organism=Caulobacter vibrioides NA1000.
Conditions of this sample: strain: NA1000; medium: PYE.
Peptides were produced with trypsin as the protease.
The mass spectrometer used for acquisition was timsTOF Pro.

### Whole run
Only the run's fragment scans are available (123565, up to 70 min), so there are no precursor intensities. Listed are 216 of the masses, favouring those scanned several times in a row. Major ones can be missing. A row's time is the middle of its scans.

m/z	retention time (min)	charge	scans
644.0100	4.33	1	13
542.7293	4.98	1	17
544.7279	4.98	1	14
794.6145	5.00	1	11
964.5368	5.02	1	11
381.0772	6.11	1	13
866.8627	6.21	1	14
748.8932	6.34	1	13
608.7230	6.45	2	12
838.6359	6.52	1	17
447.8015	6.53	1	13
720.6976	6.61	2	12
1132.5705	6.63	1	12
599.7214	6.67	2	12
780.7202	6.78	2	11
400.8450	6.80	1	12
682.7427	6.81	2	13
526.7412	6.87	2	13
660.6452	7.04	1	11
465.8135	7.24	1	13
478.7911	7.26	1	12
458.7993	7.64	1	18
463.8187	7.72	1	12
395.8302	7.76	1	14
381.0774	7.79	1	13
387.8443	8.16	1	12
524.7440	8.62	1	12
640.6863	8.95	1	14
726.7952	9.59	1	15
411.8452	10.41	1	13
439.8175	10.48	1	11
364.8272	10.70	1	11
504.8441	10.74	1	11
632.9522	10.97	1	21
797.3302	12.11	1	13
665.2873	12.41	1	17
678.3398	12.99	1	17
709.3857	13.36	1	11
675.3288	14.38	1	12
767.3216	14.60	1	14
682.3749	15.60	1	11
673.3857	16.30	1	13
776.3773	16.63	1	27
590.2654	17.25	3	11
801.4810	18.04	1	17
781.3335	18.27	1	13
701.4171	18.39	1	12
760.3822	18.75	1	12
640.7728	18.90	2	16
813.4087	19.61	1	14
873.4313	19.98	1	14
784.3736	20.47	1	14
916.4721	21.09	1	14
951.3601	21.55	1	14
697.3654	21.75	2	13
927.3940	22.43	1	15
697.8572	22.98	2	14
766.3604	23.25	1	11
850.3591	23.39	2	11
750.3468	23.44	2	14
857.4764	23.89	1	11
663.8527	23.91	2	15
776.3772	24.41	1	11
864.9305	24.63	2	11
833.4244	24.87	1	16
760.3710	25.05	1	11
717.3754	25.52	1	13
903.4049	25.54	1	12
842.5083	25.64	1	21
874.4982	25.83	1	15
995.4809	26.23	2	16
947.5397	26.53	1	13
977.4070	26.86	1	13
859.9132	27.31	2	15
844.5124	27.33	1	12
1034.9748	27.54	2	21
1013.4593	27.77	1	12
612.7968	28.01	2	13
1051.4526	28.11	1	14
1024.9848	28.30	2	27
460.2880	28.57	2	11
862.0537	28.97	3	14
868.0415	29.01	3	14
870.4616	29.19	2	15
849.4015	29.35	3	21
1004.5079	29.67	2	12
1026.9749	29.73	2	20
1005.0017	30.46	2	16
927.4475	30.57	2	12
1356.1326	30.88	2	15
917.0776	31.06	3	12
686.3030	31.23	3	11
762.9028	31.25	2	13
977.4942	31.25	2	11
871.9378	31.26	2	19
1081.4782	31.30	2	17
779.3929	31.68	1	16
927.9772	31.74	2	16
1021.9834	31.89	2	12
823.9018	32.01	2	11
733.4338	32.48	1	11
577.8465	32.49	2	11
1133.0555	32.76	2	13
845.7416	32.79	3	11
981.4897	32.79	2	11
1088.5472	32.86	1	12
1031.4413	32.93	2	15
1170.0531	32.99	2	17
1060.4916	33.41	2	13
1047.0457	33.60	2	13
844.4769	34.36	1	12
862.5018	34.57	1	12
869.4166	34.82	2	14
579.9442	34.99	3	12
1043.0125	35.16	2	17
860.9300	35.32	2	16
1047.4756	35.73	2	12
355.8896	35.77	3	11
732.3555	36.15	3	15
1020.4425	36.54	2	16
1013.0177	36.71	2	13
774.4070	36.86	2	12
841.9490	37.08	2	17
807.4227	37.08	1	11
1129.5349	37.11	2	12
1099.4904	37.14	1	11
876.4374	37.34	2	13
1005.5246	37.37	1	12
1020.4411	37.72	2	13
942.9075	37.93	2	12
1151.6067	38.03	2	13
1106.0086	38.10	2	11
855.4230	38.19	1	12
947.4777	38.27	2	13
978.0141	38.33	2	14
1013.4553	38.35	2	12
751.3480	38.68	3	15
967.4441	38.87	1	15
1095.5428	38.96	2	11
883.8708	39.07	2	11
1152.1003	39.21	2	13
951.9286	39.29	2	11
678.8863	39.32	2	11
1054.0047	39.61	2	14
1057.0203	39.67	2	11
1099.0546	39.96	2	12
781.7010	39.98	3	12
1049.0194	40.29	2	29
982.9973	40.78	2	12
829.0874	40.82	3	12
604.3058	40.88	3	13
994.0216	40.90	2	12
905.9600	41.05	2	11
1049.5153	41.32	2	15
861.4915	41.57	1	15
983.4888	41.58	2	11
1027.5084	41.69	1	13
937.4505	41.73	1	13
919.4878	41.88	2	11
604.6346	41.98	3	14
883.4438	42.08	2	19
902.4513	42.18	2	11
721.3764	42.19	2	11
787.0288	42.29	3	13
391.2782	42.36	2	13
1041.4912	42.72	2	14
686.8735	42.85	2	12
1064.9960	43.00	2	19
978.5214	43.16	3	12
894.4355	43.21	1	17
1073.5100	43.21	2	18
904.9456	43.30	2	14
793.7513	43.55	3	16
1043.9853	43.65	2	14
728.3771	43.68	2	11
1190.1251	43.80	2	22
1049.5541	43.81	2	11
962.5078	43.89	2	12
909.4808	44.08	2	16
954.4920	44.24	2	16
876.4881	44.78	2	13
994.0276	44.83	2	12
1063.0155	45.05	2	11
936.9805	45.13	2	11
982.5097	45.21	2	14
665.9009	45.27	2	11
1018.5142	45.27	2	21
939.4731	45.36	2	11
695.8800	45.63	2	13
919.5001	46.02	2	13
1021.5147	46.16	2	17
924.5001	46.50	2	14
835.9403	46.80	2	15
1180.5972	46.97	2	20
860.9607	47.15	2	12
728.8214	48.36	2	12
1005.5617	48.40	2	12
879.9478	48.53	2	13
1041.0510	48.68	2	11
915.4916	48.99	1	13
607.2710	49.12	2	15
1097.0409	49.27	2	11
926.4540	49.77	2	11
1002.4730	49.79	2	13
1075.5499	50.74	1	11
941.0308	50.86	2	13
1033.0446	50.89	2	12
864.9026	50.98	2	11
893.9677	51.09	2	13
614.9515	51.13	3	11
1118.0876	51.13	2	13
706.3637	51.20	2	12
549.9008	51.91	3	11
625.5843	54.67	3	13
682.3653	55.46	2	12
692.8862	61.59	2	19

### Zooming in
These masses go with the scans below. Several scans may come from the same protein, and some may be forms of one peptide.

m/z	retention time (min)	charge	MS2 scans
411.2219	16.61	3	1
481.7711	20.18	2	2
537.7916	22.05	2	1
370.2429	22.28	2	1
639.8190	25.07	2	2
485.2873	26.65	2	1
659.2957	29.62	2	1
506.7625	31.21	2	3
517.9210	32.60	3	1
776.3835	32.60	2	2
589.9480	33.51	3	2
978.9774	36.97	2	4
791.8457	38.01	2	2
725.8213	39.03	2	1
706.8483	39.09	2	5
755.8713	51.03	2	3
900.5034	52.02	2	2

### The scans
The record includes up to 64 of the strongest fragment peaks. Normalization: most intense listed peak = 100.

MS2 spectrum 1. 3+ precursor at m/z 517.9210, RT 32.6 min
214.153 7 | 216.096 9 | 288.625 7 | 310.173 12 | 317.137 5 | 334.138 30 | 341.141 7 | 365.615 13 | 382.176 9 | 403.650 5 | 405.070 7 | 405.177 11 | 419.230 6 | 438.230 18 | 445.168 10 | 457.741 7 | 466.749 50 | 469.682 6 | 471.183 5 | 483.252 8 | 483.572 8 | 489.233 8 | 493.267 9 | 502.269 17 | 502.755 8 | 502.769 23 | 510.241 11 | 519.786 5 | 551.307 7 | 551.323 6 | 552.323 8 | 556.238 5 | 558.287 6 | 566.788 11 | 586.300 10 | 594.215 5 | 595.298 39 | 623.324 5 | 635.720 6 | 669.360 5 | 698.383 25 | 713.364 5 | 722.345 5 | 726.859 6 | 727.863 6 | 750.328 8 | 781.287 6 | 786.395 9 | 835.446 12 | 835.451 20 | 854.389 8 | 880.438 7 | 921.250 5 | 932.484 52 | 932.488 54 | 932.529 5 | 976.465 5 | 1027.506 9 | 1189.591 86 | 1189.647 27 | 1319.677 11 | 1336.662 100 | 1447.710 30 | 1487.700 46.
Likeliest peptide: SQFGEAPHFLGAYK (0.99)
Ions assigned:
b2	216.096
y2	310.173
int. FGE	334.138
int. FGEA	405.177
y4	438.230
y8^2+	466.749
y9^2+	502.269
y5	551.323
y10^2+	566.788
y11-H2O^2+	586.300
y11^2+	595.298
int. PHFLGA	623.324
y6	698.383
y7	835.446
y8	932.488
y11	1189.591
y12	1336.662
y13-NH3	1447.710

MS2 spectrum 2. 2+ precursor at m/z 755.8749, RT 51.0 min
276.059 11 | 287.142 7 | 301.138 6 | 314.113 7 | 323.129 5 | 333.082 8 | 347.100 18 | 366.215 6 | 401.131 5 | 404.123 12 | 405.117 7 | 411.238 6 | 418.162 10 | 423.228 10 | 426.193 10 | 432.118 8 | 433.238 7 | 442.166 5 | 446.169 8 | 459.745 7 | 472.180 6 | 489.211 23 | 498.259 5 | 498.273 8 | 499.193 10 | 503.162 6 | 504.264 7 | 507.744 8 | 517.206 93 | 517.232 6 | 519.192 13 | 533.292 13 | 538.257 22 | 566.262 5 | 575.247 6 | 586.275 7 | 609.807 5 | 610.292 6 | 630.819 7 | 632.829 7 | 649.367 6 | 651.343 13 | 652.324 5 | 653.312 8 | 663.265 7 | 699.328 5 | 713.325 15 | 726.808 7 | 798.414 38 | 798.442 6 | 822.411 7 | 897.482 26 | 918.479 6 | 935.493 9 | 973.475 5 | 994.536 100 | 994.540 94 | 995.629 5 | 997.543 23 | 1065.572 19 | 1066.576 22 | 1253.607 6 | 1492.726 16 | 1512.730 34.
Likeliest peptide: LGDC(cam)APVFLDFTR (0.99)
Ions assigned:
int. DC(cam)A	347.100
int. GDC(cam)A	404.123
y3	423.228
b4	446.169
a5	489.211
b5-H2O	499.193
b5	517.206
y9^2+	533.292
y4	538.257
y5	651.343
y12^2+	699.328
b7	713.325
y6	798.414
y7	897.482
b9	973.475
y8	994.536
y9	1065.572
y9 isotope	1066.576

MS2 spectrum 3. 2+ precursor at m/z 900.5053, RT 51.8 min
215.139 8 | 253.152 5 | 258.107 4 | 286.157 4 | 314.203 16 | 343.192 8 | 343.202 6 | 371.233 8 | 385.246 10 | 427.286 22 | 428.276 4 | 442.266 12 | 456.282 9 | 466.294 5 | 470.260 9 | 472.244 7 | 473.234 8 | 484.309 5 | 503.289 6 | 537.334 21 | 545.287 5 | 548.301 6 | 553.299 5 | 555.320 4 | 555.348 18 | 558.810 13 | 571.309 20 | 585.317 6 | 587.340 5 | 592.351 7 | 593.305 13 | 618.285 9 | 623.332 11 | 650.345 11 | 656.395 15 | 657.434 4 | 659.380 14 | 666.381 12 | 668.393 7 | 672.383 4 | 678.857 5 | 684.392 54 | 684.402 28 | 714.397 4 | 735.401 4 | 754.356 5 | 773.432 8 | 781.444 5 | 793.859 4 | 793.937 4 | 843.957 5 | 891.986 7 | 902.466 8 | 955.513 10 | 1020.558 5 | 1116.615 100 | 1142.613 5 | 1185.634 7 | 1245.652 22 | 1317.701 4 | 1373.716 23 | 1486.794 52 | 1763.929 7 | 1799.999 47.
Likeliest peptide: TLVIGAEPFVNGVASAVR (0.99)
Ions assigned:
b2	215.139
int. GAE	258.107
b3	314.203
b4	427.286
b5-H2O	466.294
int. EPFV	473.234
b5	484.309
y5	503.289
b6-H2O	537.334
b6	555.348
y11^2+	558.810
y12^2+	623.332
y13-NH3^2+	650.345
a7	656.395
y7	659.380
b7-H2O	666.381
b7	684.392
y8	773.432
b8	781.444
prec-NH3^2+	891.986
y11	1116.615
y12	1245.652
y14	1373.716
y15	1486.794
prec	1799.999

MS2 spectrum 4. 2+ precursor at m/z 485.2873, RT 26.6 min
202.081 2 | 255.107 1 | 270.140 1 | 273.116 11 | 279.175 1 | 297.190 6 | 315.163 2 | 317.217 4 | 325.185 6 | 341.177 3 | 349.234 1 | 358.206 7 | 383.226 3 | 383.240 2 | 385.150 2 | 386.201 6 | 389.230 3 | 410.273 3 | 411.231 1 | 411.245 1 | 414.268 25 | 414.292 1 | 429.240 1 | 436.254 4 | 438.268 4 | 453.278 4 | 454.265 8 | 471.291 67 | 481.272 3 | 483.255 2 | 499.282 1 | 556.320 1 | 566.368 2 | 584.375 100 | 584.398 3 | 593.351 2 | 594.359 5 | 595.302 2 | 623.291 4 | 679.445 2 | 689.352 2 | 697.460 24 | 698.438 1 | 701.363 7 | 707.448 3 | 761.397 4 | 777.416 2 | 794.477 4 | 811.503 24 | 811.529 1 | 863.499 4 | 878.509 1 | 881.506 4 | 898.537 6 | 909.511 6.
Likeliest peptide: ASNIIGPGLK (0.99)
Ions assigned:
int. SN	202.081
b3-H2O	255.107
b3	273.116
int. SNI	315.163
y3	317.217
int. IGPG	325.185
y7^2+	349.234
a4	358.206
b4	386.201
y4	414.268
y5-NH3	454.265
y5	471.291
b5-H2O	481.272
b5	499.282
b6	556.320
y6	584.375
y7	697.460
y8-NH3	794.477
y8	811.503
y9-NH3	881.506
y9	898.537

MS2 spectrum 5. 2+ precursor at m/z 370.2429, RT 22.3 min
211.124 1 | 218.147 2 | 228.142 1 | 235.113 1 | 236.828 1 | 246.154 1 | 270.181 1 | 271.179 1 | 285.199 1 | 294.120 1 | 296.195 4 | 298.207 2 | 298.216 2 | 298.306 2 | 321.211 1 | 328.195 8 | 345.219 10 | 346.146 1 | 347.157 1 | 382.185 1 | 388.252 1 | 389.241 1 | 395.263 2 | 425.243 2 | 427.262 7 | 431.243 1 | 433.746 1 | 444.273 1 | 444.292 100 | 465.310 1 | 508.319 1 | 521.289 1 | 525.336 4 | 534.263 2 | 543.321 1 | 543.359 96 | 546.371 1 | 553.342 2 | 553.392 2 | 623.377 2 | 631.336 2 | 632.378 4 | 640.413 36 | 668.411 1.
Likeliest peptide: VPVVVAR (0.99)
Ions assigned:
y2	246.154
int. VVA	270.181
b3	296.195
y3-NH3	328.195
y3	345.219
b4	395.263
y4-NH3	427.262
y4	444.292
y5	543.359
y6-NH3	623.377
y6	640.413

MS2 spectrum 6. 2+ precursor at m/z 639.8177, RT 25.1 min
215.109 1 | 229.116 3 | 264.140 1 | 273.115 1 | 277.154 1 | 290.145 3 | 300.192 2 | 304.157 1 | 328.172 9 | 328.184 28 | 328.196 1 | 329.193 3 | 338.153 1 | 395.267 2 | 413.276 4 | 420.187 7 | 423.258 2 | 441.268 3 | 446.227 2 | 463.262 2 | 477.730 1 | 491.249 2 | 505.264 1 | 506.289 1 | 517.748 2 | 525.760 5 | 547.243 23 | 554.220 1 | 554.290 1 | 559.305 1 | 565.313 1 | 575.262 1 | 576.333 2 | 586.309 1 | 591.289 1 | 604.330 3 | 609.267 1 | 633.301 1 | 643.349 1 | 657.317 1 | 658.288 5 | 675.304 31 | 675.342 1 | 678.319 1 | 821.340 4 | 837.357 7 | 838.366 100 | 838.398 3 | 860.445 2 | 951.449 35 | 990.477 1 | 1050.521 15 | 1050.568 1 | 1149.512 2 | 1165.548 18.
Likeliest peptide: IDVIYQQEDR (0.99)
Ions assigned:
b2	229.116
y2-NH3	273.115
int. IY	277.154
y2	290.145
a3	300.192
b3	328.184
y5^2+	338.153
a4	413.276
int. YQQ	420.187
b4-H2O	423.258
b4	441.268
int. DVIY	491.249
y8^2+	525.760
y4	547.243
a5	576.333
b5-H2O	586.309
b5	604.330
y5	675.304
y6-NH3	821.340
y6	838.366
b7	860.445
y7	951.449
y8	1050.521
y9	1165.548

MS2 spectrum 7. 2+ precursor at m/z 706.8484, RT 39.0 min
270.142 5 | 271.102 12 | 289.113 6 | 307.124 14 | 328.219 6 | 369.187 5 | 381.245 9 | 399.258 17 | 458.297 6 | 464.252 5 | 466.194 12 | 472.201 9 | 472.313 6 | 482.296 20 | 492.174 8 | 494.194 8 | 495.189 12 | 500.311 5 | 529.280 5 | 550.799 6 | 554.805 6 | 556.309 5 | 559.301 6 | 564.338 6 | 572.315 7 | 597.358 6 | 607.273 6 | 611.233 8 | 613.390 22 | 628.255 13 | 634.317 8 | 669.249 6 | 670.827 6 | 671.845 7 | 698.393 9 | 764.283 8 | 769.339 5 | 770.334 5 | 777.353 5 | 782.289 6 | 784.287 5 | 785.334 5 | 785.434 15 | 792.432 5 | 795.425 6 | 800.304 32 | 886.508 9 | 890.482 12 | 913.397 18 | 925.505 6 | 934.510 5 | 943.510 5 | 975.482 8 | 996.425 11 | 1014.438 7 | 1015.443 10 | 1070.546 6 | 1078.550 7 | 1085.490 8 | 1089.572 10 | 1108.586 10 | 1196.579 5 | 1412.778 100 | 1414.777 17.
Likeliest peptide: LTLATLGDTGYSSN (0.99)
Ions assigned:
y3-H2O	289.113
y3	307.124
b3	328.219
b4-H2O	381.245
b4	399.258
a5	472.313
b5-H2O	482.296
b5	500.311
y6-NH3	611.233
b6	613.390
y6	628.255
y8-H2O	782.289
b8	785.434
y8	800.304
y9	913.397
b10-H2O	925.505
b10	943.510
y10-H2O	996.425
y10	1014.438
y11	1085.490

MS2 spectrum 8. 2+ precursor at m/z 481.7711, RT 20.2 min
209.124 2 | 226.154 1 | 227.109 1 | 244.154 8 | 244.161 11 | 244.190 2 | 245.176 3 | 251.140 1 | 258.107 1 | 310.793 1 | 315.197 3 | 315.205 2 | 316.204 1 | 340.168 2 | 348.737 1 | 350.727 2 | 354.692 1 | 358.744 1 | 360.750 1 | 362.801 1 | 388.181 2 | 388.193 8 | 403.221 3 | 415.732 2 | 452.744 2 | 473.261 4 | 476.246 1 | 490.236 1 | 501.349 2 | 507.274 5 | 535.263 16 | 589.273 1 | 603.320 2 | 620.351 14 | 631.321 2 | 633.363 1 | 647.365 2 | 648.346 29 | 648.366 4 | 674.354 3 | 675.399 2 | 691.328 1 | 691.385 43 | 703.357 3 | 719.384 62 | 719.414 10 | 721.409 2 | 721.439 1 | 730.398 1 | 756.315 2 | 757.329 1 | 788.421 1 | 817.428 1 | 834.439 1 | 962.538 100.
Likeliest peptide: RSSGFLAPK (0.99)
Ions assigned:
y2-H2O	226.154
b2-NH3	227.109
y2	244.161
y3	315.205
b4	388.193
prec-NH3^2+	473.261
b5	535.263
a6	620.351
b6-NH3	631.321
b6	648.346
a7	691.385
b7	719.384
y7	719.414
y8-H2O	788.421
prec	962.538

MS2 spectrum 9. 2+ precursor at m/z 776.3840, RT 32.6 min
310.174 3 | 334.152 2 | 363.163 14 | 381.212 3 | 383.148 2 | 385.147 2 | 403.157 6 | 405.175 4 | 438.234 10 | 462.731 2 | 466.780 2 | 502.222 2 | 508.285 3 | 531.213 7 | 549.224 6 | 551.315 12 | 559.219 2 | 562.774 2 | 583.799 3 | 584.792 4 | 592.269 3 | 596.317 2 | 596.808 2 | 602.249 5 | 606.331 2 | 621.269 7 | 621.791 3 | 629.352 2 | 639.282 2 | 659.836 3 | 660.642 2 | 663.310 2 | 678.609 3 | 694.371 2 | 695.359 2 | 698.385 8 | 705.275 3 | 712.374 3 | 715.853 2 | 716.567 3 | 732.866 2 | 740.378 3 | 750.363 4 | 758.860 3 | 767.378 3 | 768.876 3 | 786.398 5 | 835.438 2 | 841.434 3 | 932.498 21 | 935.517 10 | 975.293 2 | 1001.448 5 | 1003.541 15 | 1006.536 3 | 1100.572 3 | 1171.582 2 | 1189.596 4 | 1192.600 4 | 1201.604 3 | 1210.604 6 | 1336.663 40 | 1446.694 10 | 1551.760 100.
The same neutral mass as scan 1, in a different charge state and at about the same time. Shared peaks include that scan's y2, y4, y5, y6, y7, y8, y11 and y12.
Likeliest peptide: SQFGEAPHFLGAYK (0.99)
Ions assigned:
y2	310.174
b3	363.163
y3	381.212
b4-NH3	403.157
int. FGEA	405.175
y4	438.234
b5-H2O	531.213
b5	549.224
y5	551.315
b6-H2O	602.249
b12^2+	621.791
y12-H2O^2+	659.836
y6	698.385
y13^2+	732.866
prec-H2O^2+	767.378
y7	835.438
y8	932.498
b9	1001.448
y9	1003.541
y11-H2O	1171.582
y11	1189.596
y12	1336.663
y13-H2O	1446.694
prec	1551.760

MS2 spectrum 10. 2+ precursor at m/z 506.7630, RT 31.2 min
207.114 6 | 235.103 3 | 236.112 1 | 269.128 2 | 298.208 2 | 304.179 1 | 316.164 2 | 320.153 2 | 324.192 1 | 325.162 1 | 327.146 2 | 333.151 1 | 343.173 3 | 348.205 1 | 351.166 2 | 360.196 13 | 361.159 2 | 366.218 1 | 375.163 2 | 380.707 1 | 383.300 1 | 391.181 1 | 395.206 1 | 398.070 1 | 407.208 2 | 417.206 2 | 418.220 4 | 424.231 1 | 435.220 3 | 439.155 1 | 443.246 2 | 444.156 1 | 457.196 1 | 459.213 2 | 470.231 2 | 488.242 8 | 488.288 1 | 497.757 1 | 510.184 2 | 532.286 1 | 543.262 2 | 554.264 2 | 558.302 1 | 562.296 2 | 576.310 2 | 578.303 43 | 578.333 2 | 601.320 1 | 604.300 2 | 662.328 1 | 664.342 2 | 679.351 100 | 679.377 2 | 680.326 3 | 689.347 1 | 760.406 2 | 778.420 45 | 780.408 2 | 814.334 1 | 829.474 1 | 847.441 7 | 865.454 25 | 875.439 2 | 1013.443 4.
Likeliest peptide: FSVTAFGQR (0.99)
Ions assigned:
a2	207.114
b2	235.103
b3-H2O	316.164
y3-NH3	343.173
y3	360.196
y7-H2O^2+	380.707
b4-H2O	417.206
y8-H2O^2+	424.231
b4	435.220
b5-H2O	488.242
prec-H2O^2+	497.757
y5	578.303
y6-NH3	662.328
y6	679.351
y7-H2O	760.406
y7	778.420
y8-H2O	847.441
y8	865.454

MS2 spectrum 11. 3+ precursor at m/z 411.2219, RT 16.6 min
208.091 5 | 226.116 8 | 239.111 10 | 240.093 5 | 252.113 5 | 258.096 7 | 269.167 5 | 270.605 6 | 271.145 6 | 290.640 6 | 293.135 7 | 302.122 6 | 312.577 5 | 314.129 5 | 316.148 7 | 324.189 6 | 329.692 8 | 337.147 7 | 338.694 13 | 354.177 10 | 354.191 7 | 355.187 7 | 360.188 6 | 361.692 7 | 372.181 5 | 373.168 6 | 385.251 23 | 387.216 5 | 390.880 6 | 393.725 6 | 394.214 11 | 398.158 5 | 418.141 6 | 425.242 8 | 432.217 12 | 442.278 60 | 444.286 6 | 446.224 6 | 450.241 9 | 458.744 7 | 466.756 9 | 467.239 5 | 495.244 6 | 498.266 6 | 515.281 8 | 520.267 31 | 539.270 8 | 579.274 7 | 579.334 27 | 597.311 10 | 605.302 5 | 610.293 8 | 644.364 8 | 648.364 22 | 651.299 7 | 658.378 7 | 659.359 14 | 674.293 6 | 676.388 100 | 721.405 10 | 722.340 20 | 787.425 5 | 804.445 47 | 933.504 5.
Likeliest peptide: TTPQQPHGPLR (0.99)
Ions assigned:
int. PQ	226.116
y6^2+	338.694
int. PQQ	354.177
y3	385.251
y7-NH3^2+	394.214
y4	442.278
y8^2+	466.756
y9^2+	515.281
b10-H2O^2+	520.267
y5	579.334
y6-NH3	659.359
y6	676.388
y7-NH3	787.425
y7	804.445

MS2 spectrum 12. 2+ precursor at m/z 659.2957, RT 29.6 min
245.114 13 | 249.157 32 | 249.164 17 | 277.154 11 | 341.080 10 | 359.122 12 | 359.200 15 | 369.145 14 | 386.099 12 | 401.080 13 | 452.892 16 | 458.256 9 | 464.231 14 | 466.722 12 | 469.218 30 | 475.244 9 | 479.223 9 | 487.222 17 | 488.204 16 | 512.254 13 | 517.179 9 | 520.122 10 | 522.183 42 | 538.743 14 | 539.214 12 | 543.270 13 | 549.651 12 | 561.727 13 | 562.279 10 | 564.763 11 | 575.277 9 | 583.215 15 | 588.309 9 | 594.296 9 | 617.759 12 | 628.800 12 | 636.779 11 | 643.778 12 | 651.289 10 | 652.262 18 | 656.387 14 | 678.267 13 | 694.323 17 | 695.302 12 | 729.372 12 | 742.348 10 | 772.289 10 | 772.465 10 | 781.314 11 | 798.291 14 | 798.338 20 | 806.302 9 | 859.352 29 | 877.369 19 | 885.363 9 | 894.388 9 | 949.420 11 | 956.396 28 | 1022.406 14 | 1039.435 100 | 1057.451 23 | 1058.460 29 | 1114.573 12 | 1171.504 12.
Likeliest peptide: YLYNEDSATIE (0.75); or YLYNEDSATLE (0.20)
These differ only by I and L, which have the same mass.
Ions assigned (best match):
a2	249.157
b2	277.154
int. NED	359.122
int. YNED	522.183
b6-NH3	781.314
b6	798.338
b7	885.363
b8	956.396
b9-H2O	1039.435
b9	1057.451
b9 isotope	1058.460

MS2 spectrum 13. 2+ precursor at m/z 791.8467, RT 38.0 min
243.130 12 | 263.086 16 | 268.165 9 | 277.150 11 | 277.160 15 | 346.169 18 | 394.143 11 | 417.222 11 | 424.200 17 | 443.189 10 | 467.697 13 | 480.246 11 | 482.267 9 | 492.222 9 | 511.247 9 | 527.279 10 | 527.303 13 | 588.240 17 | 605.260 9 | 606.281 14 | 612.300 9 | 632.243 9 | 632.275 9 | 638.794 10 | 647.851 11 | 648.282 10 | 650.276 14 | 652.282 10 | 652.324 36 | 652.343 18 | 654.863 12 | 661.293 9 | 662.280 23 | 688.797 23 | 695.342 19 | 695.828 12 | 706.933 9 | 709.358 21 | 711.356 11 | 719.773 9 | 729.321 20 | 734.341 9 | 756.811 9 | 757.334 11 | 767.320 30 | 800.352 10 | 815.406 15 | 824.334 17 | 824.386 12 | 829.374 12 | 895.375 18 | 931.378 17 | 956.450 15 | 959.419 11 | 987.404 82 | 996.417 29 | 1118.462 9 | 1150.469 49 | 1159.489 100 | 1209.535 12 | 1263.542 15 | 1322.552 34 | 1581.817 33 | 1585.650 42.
Likeliest peptide: TAPPDGLGDDGYYLE (0.70); or none of these (0.30)
Ions assigned:
y2-H2O	243.130
y3	424.200
int. PPDGL	480.246
b7	652.324
b8	709.358
b9	824.386
y8	931.378
b11	996.417
b12	1159.489
b13	1322.552

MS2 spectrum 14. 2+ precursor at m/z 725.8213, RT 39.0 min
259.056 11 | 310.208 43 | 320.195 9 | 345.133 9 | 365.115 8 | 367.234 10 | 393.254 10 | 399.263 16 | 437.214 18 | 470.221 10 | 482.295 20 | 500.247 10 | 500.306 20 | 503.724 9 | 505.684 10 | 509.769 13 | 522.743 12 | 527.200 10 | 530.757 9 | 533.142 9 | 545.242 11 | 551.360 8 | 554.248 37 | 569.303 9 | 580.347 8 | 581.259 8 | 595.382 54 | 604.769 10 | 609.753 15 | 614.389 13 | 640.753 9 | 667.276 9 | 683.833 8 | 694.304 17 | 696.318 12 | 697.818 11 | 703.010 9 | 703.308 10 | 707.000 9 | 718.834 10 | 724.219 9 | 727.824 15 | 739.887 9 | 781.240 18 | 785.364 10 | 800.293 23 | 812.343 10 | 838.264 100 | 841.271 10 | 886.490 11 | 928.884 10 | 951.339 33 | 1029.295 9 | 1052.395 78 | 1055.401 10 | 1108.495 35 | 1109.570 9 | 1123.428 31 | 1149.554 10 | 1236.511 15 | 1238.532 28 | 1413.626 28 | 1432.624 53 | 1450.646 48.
Compared with scan 7, this peptide measures about 37.95 Da heavier. Shared peaks include scan 7's b4 and b5. Shifted by that mass: that scan's y8 to 838.264, y9 to 951.339, y10 to 1052.395, y11 to 1123.428.
Likeliest peptide: LTLATLGDTGYSSN plus a calcium ion in place of two protons (+37.947 Da), site not determined (0.90)
Ions assigned:
b3-H2O	310.208
b4	399.263
b5-H2O	482.295
b5	500.306
y5	527.200
b6-H2O	595.382
y7	781.240
y8	838.264
y9	951.339
y10	1052.395
y11	1123.428
y12	1236.511
prec	1450.646

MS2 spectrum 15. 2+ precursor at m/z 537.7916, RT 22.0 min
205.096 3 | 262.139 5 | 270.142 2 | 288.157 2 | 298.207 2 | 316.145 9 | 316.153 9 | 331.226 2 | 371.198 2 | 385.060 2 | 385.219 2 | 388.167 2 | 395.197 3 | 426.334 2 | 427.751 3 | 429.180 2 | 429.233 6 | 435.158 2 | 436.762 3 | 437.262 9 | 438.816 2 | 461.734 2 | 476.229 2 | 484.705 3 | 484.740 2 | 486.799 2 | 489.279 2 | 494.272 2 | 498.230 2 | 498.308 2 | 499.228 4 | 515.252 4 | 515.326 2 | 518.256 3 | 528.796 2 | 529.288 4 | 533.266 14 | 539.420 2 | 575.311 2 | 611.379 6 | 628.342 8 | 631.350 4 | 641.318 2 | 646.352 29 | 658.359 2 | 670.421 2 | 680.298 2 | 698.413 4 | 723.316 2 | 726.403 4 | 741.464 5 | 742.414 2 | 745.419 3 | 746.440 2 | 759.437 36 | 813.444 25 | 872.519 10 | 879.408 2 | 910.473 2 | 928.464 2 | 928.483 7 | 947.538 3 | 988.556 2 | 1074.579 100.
Likeliest peptide: SDLLIRDDK (0.99)
Ions assigned:
y2	262.139
a3	288.157
b3	316.153
int. IRD	385.219
y7-H2O^2+	427.751
b4	429.233
y7^2+	436.762
y8^2+	494.272
y4-H2O	515.252
y4	533.266
y5-H2O	628.342
y5	646.352
a6	670.421
b6	698.413
y6-NH3	742.414
y6	759.437
b7	813.444
y7	872.519
b8-H2O	910.473
b8	928.464
prec	1074.579

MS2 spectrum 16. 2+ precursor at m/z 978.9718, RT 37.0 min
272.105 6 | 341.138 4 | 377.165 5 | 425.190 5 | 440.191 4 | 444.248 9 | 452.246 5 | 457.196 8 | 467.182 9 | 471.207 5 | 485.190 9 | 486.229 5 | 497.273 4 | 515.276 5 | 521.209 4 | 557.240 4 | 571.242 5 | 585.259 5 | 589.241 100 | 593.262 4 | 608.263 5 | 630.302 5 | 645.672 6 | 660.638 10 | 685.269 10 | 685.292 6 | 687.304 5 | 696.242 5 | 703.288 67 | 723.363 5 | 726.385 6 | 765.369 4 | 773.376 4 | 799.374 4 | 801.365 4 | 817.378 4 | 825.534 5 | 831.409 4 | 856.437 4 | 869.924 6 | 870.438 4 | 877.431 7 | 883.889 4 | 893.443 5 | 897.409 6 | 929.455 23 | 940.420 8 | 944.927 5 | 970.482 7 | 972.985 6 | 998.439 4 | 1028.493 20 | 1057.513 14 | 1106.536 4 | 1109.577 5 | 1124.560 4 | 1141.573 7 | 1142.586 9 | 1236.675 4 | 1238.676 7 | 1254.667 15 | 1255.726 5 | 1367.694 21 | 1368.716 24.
Likeliest peptide: TGAITADGNVQLINPDGTAE (0.99)
Ions assigned:
y4	377.165
b5	444.248
b6-H2O	497.273
b6	515.276
y6-H2O	571.242
y6	589.241
b7	630.302
y7-H2O	685.269
y7	703.288
a9	773.376
b9	801.365
y9	929.455
prec-NH3^2+	970.482
b11	1028.493
y10	1057.513
b12-NH3	1124.560
b12	1141.573
b12 isotope	1142.586
b13-H2O	1236.675
b13	1254.667
b14	1368.716

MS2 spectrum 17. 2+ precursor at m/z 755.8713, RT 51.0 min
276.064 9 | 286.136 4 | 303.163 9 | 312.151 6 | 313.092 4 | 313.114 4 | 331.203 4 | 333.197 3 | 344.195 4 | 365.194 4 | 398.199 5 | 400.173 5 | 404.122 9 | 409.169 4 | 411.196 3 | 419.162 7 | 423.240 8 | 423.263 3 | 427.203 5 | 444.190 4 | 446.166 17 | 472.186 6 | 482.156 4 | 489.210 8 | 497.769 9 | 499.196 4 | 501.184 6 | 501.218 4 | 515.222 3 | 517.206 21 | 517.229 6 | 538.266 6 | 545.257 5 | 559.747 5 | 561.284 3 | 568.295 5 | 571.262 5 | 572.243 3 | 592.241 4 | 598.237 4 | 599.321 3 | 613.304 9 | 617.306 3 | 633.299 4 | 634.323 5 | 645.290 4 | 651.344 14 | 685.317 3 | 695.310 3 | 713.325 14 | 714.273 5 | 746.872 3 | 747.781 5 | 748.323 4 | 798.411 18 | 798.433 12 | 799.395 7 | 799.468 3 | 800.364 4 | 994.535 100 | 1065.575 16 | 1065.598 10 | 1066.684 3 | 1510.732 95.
Same precursor as scan 2 and at about the same time. Recurring here: scan 2's b4, b5, b7, y4, y5, y6, y8 and y9.
Likeliest peptide: LGDC(cam)APVFLDFTR (0.99)
Ions assigned:
int. DC(cam)	276.064
b3	286.136
int. PVF	344.195
int. GDC(cam)A	404.122
y3	423.240
b4	446.166
a5	489.210
y8^2+	497.769
b5-H2O	499.196
b5	517.206
y4	538.266
y10^2+	613.304
y5-NH3	634.323
y5	651.344
b7-H2O	695.310
b7	713.325
prec-H2O^2+	746.872
y6	798.411
y8	994.535
y9	1065.575
prec	1510.732

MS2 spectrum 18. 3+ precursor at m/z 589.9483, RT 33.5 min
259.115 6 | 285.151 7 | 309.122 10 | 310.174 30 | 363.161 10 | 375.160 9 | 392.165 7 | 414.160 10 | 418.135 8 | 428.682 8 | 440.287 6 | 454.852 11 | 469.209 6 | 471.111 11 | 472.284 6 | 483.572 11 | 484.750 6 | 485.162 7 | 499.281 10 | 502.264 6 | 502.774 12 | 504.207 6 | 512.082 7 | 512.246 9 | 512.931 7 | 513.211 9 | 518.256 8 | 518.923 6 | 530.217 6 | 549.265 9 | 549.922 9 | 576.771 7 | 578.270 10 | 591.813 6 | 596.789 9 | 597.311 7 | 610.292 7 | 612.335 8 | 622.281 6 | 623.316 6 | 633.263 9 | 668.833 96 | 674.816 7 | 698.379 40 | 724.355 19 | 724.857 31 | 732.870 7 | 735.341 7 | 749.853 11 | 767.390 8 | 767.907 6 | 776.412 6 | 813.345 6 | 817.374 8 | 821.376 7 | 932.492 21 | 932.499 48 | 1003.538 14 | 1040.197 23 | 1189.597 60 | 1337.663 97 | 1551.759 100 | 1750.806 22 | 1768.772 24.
Compared with scan 9, the neutral mass is about 216.07 Da heavier. Recurring here: scan 9's y2, y6, y8, y9, y11 and y13^2+.
Likeliest peptide: SESQFGEAPHFLGAYK (0.99)
Ions assigned:
y2	310.174
b4-H2O	414.160
y9^2+	502.264
y12^2+	668.833
y6	698.379
y13-NH3^2+	724.355
y13-NH3^2+ isotope	724.857
y13^2+	732.870
y14-H2O^2+	767.390
y8	932.499
y9	1003.538
y11	1189.597
y14	1551.759

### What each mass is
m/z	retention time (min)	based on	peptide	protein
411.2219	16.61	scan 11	TTPQQPHGPLR	trmB
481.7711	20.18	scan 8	RSSGFLAPK	lptD
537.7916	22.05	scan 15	SDLLIRDDK	lptD
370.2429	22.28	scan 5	VPVVVAR	lptD
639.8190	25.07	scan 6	IDVIYQQEDR	lptD
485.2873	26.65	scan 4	ASNIIGPGLK	lptD
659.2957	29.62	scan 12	YLYNEDSATIE (I or L uncertain)	lptD
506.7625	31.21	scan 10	FSVTAFGQR	lptD
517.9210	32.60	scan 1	SQFGEAPHFLGAYK	lptD
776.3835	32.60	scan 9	SQFGEAPHFLGAYK	lptD
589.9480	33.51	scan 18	SESQFGEAPHFLGAYK	lptD
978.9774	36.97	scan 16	TGAITADGNVQLINPDGTAE	lptD
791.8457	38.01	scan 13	TAPPDGLGDDGYYLE (uncertain)	lptD, if the peptide is right
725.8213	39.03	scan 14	LTLATLGDTGYSSN with a calcium ion in place of two protons (+37.947 Da); the site is not settled	lptD
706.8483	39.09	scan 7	LTLATLGDTGYSSN	lptD
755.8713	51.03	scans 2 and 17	LGDC(cam)APVFLDFTR	trmB
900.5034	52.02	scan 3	TLVIGAEPFVNGVASAVR	trmB

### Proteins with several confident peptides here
- Scans 1, 4, 5, 6, 7, 8, 9, 10, 12, 14, 15, 16 and 18: 11 peptides of LPS-assembly protein LptD (lptD, A0A0H3CA88). These scans cover residues 73-81, 111-130, 238-246, 454-469, 487-496, 571-577, 583-593, 736-744, 767-776 and 796-809 of its 809 residues. Scan 13 may belong here too.
- Scans 2, 3, 11 and 17: 3 peptides of tRNA (guanine-N(7)-)-methyltransferase (trmB, B8GX04). These scans cover residues 2-12, 78-95 and 213-225 of its 226 residues.